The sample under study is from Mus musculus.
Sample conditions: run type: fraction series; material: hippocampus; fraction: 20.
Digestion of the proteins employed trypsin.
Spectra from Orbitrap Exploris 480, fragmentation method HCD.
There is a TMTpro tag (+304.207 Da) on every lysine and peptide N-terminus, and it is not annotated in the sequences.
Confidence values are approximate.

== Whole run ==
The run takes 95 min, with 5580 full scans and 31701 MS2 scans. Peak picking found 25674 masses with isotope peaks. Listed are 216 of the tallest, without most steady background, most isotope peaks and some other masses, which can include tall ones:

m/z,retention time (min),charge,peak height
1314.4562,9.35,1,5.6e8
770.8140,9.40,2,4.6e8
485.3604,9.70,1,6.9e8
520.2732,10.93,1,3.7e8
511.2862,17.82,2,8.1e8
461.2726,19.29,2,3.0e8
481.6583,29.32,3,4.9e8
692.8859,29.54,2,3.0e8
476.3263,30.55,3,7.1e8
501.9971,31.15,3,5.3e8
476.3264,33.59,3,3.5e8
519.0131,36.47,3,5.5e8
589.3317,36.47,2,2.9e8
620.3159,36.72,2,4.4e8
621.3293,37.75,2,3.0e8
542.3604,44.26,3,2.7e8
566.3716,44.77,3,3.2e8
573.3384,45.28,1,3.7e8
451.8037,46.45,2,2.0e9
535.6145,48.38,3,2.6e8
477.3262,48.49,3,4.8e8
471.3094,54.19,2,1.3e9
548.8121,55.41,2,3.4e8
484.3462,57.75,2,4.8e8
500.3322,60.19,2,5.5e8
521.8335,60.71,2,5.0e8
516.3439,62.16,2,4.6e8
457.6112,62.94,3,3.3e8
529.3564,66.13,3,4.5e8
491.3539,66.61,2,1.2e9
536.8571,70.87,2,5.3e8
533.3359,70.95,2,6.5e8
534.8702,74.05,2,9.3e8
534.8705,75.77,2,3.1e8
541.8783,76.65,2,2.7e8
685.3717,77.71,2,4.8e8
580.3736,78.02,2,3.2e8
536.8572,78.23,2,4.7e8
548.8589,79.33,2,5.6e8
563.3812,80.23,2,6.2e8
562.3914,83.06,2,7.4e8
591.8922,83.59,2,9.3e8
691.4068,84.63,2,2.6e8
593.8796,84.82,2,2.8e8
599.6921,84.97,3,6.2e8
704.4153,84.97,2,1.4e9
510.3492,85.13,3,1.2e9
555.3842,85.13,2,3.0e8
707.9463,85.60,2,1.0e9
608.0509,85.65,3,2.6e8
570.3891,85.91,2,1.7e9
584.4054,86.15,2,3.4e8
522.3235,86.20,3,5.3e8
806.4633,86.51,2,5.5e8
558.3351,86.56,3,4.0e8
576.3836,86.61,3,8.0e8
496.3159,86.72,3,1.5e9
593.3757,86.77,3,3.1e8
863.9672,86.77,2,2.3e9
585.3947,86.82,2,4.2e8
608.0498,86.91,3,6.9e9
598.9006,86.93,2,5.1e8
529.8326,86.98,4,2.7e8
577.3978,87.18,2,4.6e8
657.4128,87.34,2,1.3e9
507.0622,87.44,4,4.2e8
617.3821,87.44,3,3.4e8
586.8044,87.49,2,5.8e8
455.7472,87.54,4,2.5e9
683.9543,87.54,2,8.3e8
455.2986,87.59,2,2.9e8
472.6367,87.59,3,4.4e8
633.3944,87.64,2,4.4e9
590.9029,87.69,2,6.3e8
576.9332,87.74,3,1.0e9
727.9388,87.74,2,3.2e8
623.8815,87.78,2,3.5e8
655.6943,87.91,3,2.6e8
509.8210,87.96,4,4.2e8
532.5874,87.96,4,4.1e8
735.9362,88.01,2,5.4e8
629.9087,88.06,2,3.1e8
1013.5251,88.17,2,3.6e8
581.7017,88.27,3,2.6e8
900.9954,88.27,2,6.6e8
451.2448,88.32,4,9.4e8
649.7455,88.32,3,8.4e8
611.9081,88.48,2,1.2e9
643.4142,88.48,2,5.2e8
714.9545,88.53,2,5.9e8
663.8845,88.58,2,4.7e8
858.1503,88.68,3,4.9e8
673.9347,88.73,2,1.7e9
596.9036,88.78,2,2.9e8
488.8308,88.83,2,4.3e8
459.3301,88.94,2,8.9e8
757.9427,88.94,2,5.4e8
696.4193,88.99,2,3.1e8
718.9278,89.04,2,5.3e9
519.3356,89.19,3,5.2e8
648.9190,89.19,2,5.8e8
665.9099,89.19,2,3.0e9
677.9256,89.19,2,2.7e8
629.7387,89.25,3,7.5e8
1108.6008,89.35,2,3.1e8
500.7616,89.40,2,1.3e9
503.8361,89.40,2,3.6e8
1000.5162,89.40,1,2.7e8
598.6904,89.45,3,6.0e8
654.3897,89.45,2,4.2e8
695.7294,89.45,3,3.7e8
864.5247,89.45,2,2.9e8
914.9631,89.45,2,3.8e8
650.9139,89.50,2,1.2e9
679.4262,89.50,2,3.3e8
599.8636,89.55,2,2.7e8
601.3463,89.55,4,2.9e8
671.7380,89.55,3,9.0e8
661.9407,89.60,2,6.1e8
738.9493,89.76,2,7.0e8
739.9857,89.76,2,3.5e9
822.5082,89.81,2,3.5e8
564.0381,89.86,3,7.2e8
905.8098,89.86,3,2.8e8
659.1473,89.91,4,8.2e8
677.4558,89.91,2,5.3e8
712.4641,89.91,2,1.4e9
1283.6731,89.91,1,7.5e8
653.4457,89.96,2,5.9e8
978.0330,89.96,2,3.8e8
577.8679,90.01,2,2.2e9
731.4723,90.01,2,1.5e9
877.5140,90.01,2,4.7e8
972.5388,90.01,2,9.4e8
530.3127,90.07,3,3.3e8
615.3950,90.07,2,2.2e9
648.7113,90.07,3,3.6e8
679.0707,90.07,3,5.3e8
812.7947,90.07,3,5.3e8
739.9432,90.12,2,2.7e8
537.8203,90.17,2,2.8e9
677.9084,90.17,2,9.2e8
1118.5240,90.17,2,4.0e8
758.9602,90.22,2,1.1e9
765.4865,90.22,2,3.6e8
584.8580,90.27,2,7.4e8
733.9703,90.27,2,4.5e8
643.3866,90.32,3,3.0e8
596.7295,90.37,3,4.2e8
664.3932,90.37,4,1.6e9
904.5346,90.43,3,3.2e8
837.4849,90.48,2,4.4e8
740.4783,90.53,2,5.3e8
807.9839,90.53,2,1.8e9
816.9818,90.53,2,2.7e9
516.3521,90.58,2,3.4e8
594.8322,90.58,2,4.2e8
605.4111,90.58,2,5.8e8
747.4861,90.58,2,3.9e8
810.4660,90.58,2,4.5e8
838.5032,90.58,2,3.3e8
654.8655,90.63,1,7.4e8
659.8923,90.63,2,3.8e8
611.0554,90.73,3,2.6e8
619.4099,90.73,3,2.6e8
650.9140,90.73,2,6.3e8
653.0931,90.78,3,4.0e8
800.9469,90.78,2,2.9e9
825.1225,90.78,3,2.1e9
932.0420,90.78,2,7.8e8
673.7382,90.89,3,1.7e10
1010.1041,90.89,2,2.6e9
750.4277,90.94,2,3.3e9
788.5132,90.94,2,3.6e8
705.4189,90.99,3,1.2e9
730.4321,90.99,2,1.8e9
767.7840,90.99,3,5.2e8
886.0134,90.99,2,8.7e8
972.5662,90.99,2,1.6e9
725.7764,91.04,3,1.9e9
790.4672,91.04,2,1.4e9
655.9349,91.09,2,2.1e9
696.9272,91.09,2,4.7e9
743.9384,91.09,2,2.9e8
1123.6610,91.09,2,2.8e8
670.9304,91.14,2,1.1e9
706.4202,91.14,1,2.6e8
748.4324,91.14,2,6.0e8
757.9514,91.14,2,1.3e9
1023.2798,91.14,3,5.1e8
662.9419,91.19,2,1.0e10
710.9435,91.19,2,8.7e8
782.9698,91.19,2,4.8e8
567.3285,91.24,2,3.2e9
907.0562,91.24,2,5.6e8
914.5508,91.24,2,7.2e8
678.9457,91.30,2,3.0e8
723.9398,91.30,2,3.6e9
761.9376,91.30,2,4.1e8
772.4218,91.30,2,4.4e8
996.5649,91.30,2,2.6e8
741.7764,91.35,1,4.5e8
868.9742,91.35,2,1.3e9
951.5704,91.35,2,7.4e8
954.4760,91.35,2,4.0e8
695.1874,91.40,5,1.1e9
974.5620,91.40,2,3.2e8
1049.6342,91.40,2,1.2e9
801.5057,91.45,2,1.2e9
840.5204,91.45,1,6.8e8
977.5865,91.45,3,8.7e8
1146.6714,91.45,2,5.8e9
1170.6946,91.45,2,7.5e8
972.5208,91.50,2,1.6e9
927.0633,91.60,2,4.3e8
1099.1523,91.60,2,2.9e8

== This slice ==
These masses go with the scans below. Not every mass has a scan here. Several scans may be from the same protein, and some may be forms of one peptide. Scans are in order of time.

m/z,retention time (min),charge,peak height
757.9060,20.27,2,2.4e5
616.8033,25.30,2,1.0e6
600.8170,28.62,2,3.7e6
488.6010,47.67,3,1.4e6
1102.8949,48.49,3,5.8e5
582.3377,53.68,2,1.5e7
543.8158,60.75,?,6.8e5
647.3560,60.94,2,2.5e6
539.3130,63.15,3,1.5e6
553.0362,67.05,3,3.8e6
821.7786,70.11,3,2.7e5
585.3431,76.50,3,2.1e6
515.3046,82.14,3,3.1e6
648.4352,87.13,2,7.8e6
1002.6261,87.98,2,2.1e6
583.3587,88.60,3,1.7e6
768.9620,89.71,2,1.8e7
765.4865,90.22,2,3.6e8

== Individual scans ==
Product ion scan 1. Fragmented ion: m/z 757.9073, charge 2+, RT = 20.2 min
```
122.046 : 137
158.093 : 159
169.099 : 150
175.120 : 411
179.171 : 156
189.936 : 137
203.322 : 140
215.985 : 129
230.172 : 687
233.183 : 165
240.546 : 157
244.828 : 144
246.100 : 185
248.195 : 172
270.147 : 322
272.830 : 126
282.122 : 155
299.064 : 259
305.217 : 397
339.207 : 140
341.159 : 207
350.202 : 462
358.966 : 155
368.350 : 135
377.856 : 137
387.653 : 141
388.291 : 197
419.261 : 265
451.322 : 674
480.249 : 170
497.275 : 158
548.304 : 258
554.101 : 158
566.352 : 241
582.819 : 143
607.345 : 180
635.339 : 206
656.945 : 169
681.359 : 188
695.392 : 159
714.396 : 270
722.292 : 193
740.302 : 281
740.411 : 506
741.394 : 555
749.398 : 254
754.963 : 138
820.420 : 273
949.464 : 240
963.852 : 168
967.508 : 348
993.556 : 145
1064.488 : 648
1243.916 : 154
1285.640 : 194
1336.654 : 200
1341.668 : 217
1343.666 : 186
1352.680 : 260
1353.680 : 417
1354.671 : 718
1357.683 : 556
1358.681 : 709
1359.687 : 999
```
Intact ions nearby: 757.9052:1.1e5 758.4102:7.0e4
Assigned peaks: 451.322 [y1+] | 566.352 [y2+] | 695.392 [y3+] | 967.508 [y6+] | 419.261 [b1+] | 548.304 [b2+] | 635.339 [b3+] | 820.420 [b5+] | 949.464 [b6+] | 1064.488 [b7+] | 607.345 [a3+] | 749.398 [p-NH3++] | 305.217 [intact tag]
Assignment: NESGQEDK [near certain]

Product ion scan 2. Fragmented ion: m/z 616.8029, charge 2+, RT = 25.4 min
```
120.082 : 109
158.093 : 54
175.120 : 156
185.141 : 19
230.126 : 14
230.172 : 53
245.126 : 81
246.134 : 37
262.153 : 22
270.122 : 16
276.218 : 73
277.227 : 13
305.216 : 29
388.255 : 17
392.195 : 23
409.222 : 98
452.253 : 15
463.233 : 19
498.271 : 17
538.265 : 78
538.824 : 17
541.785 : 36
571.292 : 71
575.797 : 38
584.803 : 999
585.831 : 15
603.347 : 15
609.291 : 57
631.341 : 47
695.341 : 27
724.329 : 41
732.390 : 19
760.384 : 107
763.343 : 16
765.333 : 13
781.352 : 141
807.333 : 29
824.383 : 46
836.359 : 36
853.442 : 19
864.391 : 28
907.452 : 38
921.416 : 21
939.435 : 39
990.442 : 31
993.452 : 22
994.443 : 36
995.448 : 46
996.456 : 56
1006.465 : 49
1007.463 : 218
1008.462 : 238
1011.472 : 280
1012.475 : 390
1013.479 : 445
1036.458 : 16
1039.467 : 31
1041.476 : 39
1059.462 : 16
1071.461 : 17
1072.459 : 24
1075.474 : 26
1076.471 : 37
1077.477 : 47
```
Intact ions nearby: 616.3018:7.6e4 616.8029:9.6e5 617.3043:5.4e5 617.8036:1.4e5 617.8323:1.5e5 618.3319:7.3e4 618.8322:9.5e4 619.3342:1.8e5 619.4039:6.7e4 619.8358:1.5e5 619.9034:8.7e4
Assigned peaks: 175.120 [y1+] | 262.153 [y2+] | 409.222 [y3+] | 538.265 [y4+] | 724.329 [y6+] | 781.352 [y7+] | 452.253 [b1+] | 695.341 [b4+] | 824.383 [b5+] | 158.093 [y1-NH3+] | 245.126 [y2-NH3+] | 392.195 [y3-NH3+] | 763.343 [y7-H2O+] | 631.341 [b4-CH4SO+] | 760.384 [b5-CH4SO+] | 907.452 [b6-CH4SO+] | 584.803 [p-CH4SO++] | 120.082 [F immonium] | 305.216 [intact tag]
Assignment: M[Oxidation]GGEEFSR [near certain]

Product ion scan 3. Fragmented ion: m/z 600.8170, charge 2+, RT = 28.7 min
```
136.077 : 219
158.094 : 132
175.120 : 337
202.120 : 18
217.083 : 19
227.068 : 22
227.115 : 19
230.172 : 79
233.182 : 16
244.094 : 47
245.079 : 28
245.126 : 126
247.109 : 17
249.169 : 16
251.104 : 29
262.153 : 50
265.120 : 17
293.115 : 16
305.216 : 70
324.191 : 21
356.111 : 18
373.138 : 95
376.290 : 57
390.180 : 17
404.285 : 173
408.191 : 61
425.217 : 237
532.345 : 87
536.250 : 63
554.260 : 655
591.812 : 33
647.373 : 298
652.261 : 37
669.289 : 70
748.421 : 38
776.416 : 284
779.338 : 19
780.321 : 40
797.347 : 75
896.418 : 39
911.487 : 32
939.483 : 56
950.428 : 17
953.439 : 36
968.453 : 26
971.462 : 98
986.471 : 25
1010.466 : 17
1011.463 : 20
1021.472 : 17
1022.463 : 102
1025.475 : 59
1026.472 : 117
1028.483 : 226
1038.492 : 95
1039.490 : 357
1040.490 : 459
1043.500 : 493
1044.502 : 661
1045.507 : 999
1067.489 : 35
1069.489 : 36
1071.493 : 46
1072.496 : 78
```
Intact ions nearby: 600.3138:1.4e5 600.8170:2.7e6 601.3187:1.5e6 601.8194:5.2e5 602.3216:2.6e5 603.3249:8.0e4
Assigned peaks: 175.120 [y1+] | 262.153 [y2+] | 425.217 [y3+] | 554.260 [y4+] | 669.289 [y5+] | 797.347 [y6+] | 404.285 [b1+] | 532.345 [b2+] | 647.373 [b3+] | 776.416 [b4+] | 939.483 [b5+] | 158.094 [y1-NH3+] | 245.126 [y2-NH3+] | 408.191 [y3-NH3+] | 536.250 [y4-H2O+] | 652.261 [y5-NH3+] | 779.338 [y6-H2O+] | 780.321 [y6-NH3+] | 376.290 [a1+] | 748.421 [a4+] | 911.487 [a5+] | 591.812 [p-H2O++] | 373.138 [internal QDE] | 136.077 [Y immonium] | 305.216 [intact tag]
Assignment: VQDEYSR [near certain]

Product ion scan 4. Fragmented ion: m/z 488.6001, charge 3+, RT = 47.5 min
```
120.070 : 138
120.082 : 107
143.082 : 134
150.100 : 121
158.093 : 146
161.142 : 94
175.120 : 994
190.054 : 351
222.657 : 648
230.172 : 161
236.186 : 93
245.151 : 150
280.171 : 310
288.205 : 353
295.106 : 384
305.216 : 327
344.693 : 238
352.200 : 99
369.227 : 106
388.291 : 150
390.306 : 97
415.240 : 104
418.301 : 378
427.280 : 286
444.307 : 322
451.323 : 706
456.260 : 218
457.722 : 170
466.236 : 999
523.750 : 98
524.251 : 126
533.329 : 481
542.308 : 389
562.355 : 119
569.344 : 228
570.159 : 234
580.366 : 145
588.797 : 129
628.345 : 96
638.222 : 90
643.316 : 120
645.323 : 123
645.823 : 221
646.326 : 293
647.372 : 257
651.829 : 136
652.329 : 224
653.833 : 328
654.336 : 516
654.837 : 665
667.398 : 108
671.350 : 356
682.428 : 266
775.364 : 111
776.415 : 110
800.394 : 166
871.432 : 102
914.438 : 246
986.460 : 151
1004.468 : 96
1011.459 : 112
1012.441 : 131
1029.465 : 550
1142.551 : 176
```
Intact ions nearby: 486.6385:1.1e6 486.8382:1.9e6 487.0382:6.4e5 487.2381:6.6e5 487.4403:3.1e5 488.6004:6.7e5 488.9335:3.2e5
Assigned peaks: 175.120 [y1+] | 288.205 [y2+] | 444.307 [y3+] | 222.657 [y3++] | 280.171 [y4++] | 344.693 [y5++] | 466.236 [y7++] | 523.750 [y8++] | 418.301 [b1+] | 533.329 [b2+] | 647.372 [b3+] | 776.415 [b4+] | 588.797 [b7++] | 158.093 [y1-NH3+] | 427.280 [y3-NH3+] | 542.308 [y4-NH3+] | 671.350 [y5-NH3+] | 800.394 [y6-NH3+] | 914.438 [y7-NH3+] | 457.722 [y7-NH3++] | 1029.465 [y8-NH3+] | 390.306 [a1+] | 305.216 [intact tag] | 524.251 [y8++ isotope]
Assignment: LDNEEDRLR [near certain]

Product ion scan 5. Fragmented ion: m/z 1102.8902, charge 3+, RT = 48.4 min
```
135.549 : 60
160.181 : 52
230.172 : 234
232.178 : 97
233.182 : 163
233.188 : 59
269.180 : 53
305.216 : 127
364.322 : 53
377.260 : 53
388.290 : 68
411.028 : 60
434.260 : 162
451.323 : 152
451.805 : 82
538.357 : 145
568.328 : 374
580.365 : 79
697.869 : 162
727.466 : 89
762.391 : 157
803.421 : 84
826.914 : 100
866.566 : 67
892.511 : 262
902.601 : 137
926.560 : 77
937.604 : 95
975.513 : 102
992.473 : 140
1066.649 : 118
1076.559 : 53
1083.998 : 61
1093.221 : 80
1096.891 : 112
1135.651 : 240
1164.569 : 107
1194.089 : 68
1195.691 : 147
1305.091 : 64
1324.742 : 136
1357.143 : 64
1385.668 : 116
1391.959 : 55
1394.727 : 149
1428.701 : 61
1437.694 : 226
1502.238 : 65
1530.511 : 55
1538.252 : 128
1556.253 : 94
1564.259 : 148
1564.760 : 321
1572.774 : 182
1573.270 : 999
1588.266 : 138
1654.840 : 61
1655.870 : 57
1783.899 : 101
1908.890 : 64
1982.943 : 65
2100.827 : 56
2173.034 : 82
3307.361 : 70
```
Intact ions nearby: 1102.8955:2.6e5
Assigned peaks: 451.323 [y1+] | 538.357 [y2+] | 892.511 [y5+] | 1135.651 [y7+] | 568.328 [y7++] | 1394.727 [y10+] | 697.869 [y10++] | 762.391 [y11++] | 826.914 [y12++] | 1982.943 [y16+] | 434.260 [b1+] | 866.566 [b2+] | 937.604 [b3+] | 1066.649 [b4+] | 1195.691 [b5+] | 1324.742 [b6+] | 1783.899 [b11+] | 1164.569 [b16++] | 1908.890 [y15-NH3+] | 1428.701 [y21-NH3++] | 1096.891 [p-H2O+++] | 305.216 [intact tag]
Assignment: EKAEEEGGSEEEGSDRSPQESK [near certain]

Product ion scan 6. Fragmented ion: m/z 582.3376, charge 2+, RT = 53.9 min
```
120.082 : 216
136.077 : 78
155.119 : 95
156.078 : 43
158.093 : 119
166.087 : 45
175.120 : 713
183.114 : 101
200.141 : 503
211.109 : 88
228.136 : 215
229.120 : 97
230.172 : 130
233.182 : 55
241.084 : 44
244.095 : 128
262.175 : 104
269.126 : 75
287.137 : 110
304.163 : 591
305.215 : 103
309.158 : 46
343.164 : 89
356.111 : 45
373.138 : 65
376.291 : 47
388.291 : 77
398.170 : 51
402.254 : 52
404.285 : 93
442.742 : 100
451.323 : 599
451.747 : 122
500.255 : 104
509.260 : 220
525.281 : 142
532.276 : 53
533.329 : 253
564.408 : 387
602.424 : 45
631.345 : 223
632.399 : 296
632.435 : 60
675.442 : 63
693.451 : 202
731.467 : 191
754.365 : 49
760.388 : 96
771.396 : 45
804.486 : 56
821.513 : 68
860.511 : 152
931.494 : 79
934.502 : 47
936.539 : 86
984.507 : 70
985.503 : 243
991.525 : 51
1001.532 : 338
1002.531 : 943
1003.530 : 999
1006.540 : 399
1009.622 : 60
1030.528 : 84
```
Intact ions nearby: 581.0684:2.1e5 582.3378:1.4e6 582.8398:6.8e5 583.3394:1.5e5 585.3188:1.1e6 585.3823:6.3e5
Assigned peaks: 175.120 [y1+] | 304.163 [y2+] | 532.276 [y4+] | 631.345 [y5+] | 760.388 [y6+] | 404.285 [b1+] | 533.329 [b2+] | 632.399 [b3+] | 731.467 [b4+] | 860.511 [b5+] | 158.093 [y1-NH3+] | 287.137 [y2-NH3+] | 376.291 [a1+] | 305.215 [intact tag]
Assignment: VEVVEER [near certain]

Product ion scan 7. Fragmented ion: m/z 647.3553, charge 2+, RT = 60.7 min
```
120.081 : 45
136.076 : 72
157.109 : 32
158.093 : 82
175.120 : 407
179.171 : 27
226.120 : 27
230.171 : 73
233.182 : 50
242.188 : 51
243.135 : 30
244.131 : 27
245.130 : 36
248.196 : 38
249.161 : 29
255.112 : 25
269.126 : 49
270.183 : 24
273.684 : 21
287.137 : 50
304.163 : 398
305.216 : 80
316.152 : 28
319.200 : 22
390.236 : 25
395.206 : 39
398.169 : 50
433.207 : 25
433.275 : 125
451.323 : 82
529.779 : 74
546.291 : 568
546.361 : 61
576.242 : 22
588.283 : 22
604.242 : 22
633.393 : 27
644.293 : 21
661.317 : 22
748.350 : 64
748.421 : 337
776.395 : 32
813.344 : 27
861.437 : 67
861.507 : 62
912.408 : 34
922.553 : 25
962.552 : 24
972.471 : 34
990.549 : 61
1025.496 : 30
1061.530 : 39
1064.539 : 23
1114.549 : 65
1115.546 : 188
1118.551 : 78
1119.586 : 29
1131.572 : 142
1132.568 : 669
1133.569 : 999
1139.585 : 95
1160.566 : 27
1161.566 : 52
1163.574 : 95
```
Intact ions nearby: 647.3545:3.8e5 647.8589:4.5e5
Assigned peaks: 175.120 [y1+] | 304.163 [y2+] | 433.207 [y3+] | 546.291 [y4+] | 661.317 [y5+] | 748.350 [y6+] | 861.437 [y7+] | 433.275 [b1+] | 546.361 [b2+] | 633.393 [b3+] | 748.421 [b4+] | 861.507 [b5+] | 990.549 [b6+] | 1119.586 [b7+] | 157.109 [y1-H2O+] | 158.093 [y1-NH3+] | 287.137 [y2-NH3+] | 644.293 [y5-NH3+] | 962.552 [a6+] | 316.152 [internal LSD] | 305.216 [intact tag]
Assignment: QLSDIEER [near certain]

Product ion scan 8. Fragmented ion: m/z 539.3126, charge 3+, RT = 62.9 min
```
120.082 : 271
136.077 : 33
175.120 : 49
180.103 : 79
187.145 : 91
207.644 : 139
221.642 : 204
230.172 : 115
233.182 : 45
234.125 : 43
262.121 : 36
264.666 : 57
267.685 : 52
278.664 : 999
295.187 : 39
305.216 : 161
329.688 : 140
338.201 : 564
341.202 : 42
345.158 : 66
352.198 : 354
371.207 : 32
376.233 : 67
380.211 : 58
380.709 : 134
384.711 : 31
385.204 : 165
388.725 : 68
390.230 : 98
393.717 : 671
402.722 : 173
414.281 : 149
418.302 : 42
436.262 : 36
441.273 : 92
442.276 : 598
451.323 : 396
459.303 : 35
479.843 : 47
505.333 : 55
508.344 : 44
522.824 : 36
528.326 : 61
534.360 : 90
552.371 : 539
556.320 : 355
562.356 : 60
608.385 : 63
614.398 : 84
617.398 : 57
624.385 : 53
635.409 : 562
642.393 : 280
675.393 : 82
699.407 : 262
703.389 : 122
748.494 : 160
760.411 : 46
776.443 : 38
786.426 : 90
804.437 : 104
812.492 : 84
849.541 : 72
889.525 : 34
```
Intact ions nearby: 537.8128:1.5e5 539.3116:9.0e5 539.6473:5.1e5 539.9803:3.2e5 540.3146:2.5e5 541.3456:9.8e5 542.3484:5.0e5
Assigned peaks: 451.323 [y1+] | 552.371 [y2+] | 699.407 [y3+] | 812.492 [y4+] | 442.276 [b1+] | 221.642 [b1++] | 556.320 [b2+] | 278.664 [b2++] | 703.389 [b3+] | 352.198 [b3++] | 804.437 [b4+] | 402.722 [b4++] | 534.360 [y2-H2O+] | 267.685 [y2-H2O++] | 635.409 [y3-CH4SO+] | 341.202 [y3-H2O++] | 748.494 [y4-CH4SO+] | 849.541 [y5-CH4SO+] | 786.426 [b4-H2O+] | 393.717 [b4-H2O++] | 414.281 [a1+] | 528.326 [a2+] | 675.393 [a3+] | 776.443 [a4+] | 234.125 [internal NF-CO] | 262.121 [internal NF] | 120.082 [F immonium] | 305.216 [intact tag]
Assignment: HNFTIM[Oxidation]TK [near certain]

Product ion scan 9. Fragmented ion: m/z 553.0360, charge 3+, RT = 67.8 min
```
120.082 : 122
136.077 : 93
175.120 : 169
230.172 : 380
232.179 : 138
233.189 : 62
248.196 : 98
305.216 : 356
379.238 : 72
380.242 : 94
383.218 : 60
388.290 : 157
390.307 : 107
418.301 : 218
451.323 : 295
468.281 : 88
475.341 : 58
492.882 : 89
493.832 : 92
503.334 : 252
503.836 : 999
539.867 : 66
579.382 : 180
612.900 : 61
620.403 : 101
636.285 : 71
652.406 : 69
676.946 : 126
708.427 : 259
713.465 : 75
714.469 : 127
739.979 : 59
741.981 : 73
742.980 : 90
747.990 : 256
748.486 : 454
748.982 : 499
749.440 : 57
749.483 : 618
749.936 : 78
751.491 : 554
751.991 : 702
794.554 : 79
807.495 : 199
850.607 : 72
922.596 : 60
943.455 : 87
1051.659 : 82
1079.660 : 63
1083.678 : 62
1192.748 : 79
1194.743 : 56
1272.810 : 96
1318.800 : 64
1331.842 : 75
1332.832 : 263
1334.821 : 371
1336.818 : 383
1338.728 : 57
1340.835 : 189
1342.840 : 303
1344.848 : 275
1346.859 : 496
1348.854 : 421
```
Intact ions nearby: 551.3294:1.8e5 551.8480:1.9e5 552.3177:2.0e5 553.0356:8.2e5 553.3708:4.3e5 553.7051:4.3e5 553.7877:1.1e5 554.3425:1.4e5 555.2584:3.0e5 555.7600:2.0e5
Assigned peaks: 451.323 [y1+] | 708.427 [y4+] | 807.495 [y5+] | 620.403 [y6++] | 418.301 [b1+] | 850.607 [b2+] | 475.341 [b3++] | 390.307 [a1+] | 305.216 [intact tag]
Assignment: LKVAEGK [toss-up]; else LKVEAGK [long shot]

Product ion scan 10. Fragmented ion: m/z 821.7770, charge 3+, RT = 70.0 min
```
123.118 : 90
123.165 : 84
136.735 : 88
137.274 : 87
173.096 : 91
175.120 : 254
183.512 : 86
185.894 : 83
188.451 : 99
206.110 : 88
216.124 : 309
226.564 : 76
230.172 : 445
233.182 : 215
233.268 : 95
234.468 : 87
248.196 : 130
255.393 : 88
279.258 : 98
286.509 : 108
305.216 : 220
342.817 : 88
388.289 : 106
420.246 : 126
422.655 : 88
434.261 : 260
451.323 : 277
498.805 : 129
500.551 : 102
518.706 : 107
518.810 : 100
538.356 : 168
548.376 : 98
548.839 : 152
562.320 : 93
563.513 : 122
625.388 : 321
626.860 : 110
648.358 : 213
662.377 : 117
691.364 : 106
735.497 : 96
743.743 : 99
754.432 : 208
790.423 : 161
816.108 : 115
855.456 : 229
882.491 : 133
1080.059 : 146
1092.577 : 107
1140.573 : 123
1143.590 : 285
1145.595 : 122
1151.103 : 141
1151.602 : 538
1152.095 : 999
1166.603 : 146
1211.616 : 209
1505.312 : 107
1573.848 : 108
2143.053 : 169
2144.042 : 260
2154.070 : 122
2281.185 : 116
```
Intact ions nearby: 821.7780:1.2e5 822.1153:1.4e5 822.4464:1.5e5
Assigned peaks: 451.323 [y1+] | 538.356 [y2+] | 625.388 [y3+] | 754.432 [y4+] | 882.491 [y5+] | 1140.573 [y7+] | 1211.616 [y8+] | 434.261 [b1+] | 562.320 [b3+] | 691.364 [b4+] | 626.860 [b6++] | 662.377 [b7++] | 855.456 [b10++] | 816.108 [p-NH3+++] | 305.216 [intact tag]
Assignment: EGAEEKAEEQESSK [near certain]

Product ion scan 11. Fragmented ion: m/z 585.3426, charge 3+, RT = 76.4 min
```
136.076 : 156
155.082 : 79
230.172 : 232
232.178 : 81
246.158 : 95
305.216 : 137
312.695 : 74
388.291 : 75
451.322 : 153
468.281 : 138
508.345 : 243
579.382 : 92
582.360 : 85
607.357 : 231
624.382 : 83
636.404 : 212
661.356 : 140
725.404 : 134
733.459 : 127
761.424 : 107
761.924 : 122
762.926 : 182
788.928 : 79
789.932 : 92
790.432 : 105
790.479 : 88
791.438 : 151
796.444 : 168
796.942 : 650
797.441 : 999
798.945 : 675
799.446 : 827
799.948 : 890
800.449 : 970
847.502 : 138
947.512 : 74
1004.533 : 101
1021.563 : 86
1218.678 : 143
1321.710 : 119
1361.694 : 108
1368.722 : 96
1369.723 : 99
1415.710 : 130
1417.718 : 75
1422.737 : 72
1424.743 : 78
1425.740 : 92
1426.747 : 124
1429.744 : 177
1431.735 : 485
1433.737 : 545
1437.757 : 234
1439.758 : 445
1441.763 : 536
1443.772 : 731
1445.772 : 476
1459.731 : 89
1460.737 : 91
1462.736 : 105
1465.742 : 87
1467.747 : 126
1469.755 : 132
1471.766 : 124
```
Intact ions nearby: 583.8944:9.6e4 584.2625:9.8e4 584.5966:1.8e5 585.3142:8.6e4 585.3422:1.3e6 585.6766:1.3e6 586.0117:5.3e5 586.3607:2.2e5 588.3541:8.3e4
Assigned peaks: 451.322 [y1+] | 508.345 [y2+] | 579.382 [y3+] | 636.404 [y4+] | 733.459 [y5+] | 790.479 [y6+] | 847.502 [y7+] | 468.281 [b1+] | 624.382 [b2+] | 312.695 [b2++] | 1021.563 [b6+] | 607.357 [b2-NH3+] | 947.512 [b5-NH3+] | 1004.533 [b6-NH3+] | 136.076 [Y immonium] | 305.216 [intact tag]
Assignment: YRPWGGPGAGK [very likely]

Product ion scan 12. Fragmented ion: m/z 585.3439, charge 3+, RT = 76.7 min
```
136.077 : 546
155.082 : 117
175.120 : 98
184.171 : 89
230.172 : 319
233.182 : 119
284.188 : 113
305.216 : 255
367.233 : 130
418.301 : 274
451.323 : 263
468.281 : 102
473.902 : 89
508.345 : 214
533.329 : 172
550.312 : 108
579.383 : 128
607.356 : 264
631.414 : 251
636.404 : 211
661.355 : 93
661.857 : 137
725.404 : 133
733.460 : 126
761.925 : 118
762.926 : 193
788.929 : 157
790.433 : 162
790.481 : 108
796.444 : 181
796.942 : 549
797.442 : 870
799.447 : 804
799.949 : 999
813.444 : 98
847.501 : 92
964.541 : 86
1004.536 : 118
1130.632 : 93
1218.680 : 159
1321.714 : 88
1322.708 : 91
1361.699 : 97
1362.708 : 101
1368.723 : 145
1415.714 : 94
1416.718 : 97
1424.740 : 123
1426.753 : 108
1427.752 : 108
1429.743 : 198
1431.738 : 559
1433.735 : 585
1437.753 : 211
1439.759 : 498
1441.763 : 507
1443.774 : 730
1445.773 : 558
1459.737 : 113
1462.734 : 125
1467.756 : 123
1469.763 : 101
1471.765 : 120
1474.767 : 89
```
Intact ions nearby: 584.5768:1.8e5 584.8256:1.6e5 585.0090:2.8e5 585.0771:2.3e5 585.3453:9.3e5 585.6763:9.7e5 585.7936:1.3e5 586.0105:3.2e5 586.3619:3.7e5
Same precursor as scan 11 and at about the same time. Recurring here: scan 11's b1+, y1+, y2+, y3+, y4+, y5+, y6+ and y7+.
Assigned peaks: 451.323 [y1+] | 508.345 [y2+] | 579.383 [y3+] | 636.404 [y4+] | 733.460 [y5+] | 367.233 [y5++] | 790.481 [y6+] | 847.501 [y7+] | 1130.632 [y9+] | 468.281 [b1+] | 964.541 [b5+] | 607.356 [b2-NH3+] | 1004.536 [b6-NH3+] | 136.077 [Y immonium] | 305.216 [intact tag]
Assignment: YRPWGGPGAGK [near certain]

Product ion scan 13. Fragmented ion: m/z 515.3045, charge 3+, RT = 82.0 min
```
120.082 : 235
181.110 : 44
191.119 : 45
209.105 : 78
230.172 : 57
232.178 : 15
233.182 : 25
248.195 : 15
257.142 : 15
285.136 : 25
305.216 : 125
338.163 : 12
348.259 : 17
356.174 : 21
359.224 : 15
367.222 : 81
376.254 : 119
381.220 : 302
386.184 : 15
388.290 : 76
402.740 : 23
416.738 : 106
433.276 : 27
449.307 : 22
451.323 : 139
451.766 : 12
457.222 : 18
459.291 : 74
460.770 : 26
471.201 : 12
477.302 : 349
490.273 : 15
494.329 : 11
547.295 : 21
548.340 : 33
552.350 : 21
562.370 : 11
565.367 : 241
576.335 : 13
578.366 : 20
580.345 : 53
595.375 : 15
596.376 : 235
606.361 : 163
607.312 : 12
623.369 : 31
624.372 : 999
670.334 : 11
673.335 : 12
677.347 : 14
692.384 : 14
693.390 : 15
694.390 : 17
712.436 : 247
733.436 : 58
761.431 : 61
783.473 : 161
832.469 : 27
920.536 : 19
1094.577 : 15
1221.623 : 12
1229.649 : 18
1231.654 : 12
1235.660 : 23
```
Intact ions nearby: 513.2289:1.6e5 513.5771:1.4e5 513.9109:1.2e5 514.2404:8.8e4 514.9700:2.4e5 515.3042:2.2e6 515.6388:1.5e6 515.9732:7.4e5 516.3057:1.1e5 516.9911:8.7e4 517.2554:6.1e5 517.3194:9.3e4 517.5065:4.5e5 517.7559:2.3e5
Assigned peaks: 451.323 [y1+] | 565.367 [y2+] | 712.436 [y3+] | 783.473 [y4+] | 920.536 [y5+] | 460.770 [y5++] | 376.254 [b1+] | 477.302 [b2+] | 624.372 [b3+] | 761.431 [b4+] | 381.220 [b4++] | 832.469 [b5+] | 416.738 [b5++] | 490.273 [b6++] | 547.295 [b7++] | 548.340 [y2-NH3+] | 459.291 [b2-H2O+] | 606.361 [b3-H2O+] | 348.259 [a1+] | 449.307 [a2+] | 596.376 [a3+] | 733.436 [a4+] | 181.110 [internal HA-CO] | 209.105 [internal HA] | 257.142 [internal FH-CO] | 285.136 [internal FH] | 356.174 [internal FHA] | 386.184 [internal TFH] | 457.222 [internal TFHA] | 120.082 [F immonium] | 305.216 [intact tag]
Assignment: ATFHAFNK [near certain]

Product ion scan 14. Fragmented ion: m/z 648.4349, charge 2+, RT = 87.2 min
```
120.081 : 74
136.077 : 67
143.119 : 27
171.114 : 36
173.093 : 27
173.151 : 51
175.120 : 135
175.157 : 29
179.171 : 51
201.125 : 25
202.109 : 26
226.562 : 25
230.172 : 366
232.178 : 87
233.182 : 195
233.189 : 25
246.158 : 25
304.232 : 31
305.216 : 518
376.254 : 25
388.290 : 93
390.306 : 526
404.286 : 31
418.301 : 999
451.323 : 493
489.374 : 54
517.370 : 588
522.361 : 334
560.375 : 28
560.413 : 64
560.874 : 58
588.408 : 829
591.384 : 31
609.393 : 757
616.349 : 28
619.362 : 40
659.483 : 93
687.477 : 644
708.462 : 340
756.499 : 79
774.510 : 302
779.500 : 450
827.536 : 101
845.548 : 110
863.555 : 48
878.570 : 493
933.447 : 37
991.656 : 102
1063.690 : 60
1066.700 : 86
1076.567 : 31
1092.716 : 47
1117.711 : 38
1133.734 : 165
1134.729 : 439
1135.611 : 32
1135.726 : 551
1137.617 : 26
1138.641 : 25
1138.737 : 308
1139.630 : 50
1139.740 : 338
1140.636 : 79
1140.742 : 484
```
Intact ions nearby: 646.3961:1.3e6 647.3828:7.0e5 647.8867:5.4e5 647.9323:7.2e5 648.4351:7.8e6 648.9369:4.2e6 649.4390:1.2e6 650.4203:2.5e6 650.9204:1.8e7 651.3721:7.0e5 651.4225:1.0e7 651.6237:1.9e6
Assigned peaks: 451.323 [y1+] | 522.361 [y2+] | 609.393 [y3+] | 708.462 [y4+] | 779.500 [y5+] | 878.570 [y6+] | 418.301 [b1+] | 517.370 [b2+] | 588.408 [b3+] | 687.477 [b4+] | 774.510 [b5+] | 845.548 [b6+] | 591.384 [y3-H2O+] | 756.499 [b5-H2O+] | 827.536 [b6-H2O+] | 390.306 [a1+] | 489.374 [a2+] | 560.413 [a3+] | 659.483 [a4+] | 143.119 [internal VA-CO] | 171.114 [internal VA] | 305.216 [intact tag]
Assignment: IVAVSAK [near certain]

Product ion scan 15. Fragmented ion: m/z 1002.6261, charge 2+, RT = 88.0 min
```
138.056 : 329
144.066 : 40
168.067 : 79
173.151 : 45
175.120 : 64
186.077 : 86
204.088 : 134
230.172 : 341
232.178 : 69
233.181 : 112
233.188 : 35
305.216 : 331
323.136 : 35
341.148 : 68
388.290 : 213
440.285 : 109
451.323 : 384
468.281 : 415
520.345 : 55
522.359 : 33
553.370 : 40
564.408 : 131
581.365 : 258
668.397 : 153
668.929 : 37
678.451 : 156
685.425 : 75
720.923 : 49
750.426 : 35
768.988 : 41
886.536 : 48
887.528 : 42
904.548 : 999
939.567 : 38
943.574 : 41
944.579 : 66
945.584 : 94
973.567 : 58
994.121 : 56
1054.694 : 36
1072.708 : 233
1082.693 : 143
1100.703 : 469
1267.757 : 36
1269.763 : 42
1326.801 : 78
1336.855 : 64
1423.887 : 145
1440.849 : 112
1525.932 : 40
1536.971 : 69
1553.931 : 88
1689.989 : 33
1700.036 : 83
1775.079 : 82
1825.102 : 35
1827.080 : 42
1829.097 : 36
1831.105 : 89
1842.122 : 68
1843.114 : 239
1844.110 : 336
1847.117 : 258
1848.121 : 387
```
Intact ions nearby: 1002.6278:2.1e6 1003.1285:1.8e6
Assigned peaks: 451.323 [y1+] | 564.408 [y2+] | 678.451 [y3+] | 904.548 [y5+] | 1336.855 [y6+] | 668.929 [y6++] | 1423.887 [y7+] | 1536.971 [y8+] | 768.988 [y8++] | 468.281 [b1+] | 581.365 [b2+] | 668.397 [b3+] | 1100.703 [b4+] | 1326.801 [b6+] | 1440.849 [b7+] | 720.923 [b7++] | 1553.931 [b8+] | 886.536 [y5-H2O+] | 887.528 [y5-NH3+] | 1082.693 [b4-H2O+] | 440.285 [a1+] | 553.370 [a2+] | 1072.708 [a4+] | 1525.932 [a8+] | 994.121 [p-NH3++] | 323.136 [internal PEN-H2O] | 341.148 [internal PEN] | 520.345 [internal SK] | 305.216 [intact tag]
Assignment: YISKPENLK [near certain]

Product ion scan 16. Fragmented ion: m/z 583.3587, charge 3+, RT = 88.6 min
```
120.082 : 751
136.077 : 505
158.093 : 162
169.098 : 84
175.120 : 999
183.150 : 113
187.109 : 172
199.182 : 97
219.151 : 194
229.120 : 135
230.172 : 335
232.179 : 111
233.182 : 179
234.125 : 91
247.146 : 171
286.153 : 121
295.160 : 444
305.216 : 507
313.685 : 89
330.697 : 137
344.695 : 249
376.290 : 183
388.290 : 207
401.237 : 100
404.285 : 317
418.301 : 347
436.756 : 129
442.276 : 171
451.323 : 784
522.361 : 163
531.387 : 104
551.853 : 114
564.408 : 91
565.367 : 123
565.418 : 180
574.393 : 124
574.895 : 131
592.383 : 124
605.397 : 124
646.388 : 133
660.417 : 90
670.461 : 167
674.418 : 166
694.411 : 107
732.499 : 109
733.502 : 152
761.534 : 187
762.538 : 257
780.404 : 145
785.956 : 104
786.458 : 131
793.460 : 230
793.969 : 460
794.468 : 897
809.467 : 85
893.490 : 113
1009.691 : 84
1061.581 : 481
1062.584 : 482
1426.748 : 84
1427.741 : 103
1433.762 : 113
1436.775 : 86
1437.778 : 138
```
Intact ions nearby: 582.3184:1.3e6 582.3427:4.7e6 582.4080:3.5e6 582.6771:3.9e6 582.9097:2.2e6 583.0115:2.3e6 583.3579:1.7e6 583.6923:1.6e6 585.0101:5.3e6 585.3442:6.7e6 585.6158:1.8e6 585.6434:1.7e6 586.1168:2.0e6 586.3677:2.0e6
Assigned peaks: 175.120 [y1+] | 780.404 [y7+] | 893.490 [y8+] | 1061.581 [y10+] | 418.301 [b1+] | 531.387 [b2+] | 592.383 [b9++] | 158.093 [y1-NH3+] | 286.153 [y2-NH3+] | 670.461 [b3-NH3+] | 136.077 [Y immonium] | 305.216 [intact tag] | 1062.584 [y10+ isotope]
Assignment: LLRPALGGTYVQR [near certain]

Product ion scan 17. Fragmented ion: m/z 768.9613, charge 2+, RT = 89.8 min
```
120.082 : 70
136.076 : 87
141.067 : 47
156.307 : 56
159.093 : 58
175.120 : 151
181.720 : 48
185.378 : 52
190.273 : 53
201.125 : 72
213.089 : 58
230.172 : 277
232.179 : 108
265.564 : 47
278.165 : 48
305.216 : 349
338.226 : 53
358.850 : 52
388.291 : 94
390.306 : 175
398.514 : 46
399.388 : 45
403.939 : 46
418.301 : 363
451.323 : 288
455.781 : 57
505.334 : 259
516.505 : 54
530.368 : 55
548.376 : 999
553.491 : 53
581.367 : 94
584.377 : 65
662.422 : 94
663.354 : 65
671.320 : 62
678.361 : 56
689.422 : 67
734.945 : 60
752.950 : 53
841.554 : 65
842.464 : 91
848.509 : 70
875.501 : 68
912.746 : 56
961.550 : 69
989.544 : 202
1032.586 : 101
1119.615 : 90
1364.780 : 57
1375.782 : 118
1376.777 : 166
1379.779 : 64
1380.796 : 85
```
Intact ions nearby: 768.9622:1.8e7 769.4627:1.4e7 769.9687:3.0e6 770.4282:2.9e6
Assigned peaks: 451.323 [y1+] | 548.376 [y2+] | 662.422 [y3+] | 848.509 [y4+] | 1032.586 [y6+] | 1119.615 [y7+] | 418.301 [b1+] | 505.334 [b2+] | 689.422 [b4+] | 875.501 [b5+] | 989.544 [b6+] | 530.368 [y2-H2O+] | 584.377 [b3-H2O+] | 390.306 [a1+] | 961.550 [a6+] | 159.093 [W immonium] | 305.216 [intact tag]
Assignment: LSPSWNPK [near certain]

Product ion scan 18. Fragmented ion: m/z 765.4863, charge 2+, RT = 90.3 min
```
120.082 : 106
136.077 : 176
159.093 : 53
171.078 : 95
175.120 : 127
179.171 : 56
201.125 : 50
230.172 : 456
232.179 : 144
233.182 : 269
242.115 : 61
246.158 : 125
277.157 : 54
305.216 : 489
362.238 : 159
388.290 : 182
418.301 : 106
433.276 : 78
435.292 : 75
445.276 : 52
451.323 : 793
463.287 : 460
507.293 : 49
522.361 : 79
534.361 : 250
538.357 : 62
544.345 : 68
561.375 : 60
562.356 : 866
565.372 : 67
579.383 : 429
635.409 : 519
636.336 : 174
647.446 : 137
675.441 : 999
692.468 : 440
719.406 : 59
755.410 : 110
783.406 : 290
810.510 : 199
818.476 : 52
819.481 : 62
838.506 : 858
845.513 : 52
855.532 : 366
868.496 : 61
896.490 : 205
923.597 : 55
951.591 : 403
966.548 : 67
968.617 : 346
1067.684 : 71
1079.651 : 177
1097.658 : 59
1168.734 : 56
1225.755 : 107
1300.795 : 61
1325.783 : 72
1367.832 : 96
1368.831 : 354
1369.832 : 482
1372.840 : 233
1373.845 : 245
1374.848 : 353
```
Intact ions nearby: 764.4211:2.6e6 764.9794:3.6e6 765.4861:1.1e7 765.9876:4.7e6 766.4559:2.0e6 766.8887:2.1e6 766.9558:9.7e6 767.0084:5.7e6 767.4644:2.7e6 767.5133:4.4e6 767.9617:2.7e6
Assigned peaks: 451.323 [y1+] | 579.383 [y2+] | 692.468 [y3+] | 855.532 [y4+] | 968.617 [y5+] | 1067.684 [y6+] | 1168.734 [y7+] | 362.238 [b1+] | 463.287 [b2+] | 562.356 [b3+] | 675.441 [b4+] | 838.506 [b5+] | 951.591 [b6+] | 1079.651 [b7+] | 561.375 [y2-H2O+] | 445.276 [b2-H2O+] | 544.345 [b3-H2O+] | 435.292 [a2+] | 534.361 [a3+] | 647.446 [a4+] | 810.510 [a5+] | 923.597 [a6+] | 201.125 [internal TV] | 277.157 [internal LY] | 136.077 [Y immonium] | 305.216 [intact tag]
Assignment: GTVLYLQK [near certain]

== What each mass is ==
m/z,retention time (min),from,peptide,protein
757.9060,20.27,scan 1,NESGQEDK,Cdk5r1
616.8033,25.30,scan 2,M[Oxidation]GGEEFSR,Atl1
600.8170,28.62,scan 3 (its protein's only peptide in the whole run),VQDEYSR,Sv2a (rests on one peptide)
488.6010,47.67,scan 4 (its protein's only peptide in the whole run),LDNEEDRLR,Grk3 (rests on one peptide)
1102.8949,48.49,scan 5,EKAEEEGGSEEEGSDRSPQESK,Nefm
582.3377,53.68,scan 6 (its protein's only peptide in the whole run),VEVVEER,Mvp (rests on one peptide)
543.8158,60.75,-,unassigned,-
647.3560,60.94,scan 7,QLSDIEER,Nefm
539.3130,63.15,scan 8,HNFTIM[Oxidation]TK,Cab39 (or a close relative)
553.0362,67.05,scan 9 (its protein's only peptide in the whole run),LKVAEGK (only a guess),"Slmap, if the peptide is right (rests on one peptide)"
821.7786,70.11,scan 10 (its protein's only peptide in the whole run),EGAEEKAEEQESSK,Nap1l3 (rests on one peptide)
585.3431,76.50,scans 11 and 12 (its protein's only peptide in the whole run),YRPWGGPGAGK,Ppp1r3f (rests on one peptide)
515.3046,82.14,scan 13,ATFHAFNK,Rps6ka5
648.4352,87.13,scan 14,IVAVSAK,Cdk5r1
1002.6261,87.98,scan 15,YISKPENLK,Cab39 (or a close relative)
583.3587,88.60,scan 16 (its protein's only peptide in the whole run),LLRPALGGTYVQR,Ntng2 (rests on one peptide)
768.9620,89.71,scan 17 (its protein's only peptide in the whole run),LSPSWNPK,Atg2b (rests on one peptide)
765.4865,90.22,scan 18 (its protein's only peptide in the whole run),GTVLYLQK,Psd3 (rests on one peptide)

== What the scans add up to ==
- Scans 1 and 14: 2 peptides of Cyclin-dependent kinase 5 activator 1 (Cdk5r1, P61809). These scans cover residues 55-61 and 291-298 of its 307 residues.
- Scans 5 and 7: 2 peptides of Neurofilament medium polypeptide (Nefm, P08553). These scans cover residues 342-349 and 707-728 of its 848 residues.
- Scans 8 and 15: 2 peptides of Calcium-binding protein 39 (Cab39, Q06138). These scans cover residues 241-257 of its 341 residues. Each could also come from a close relative.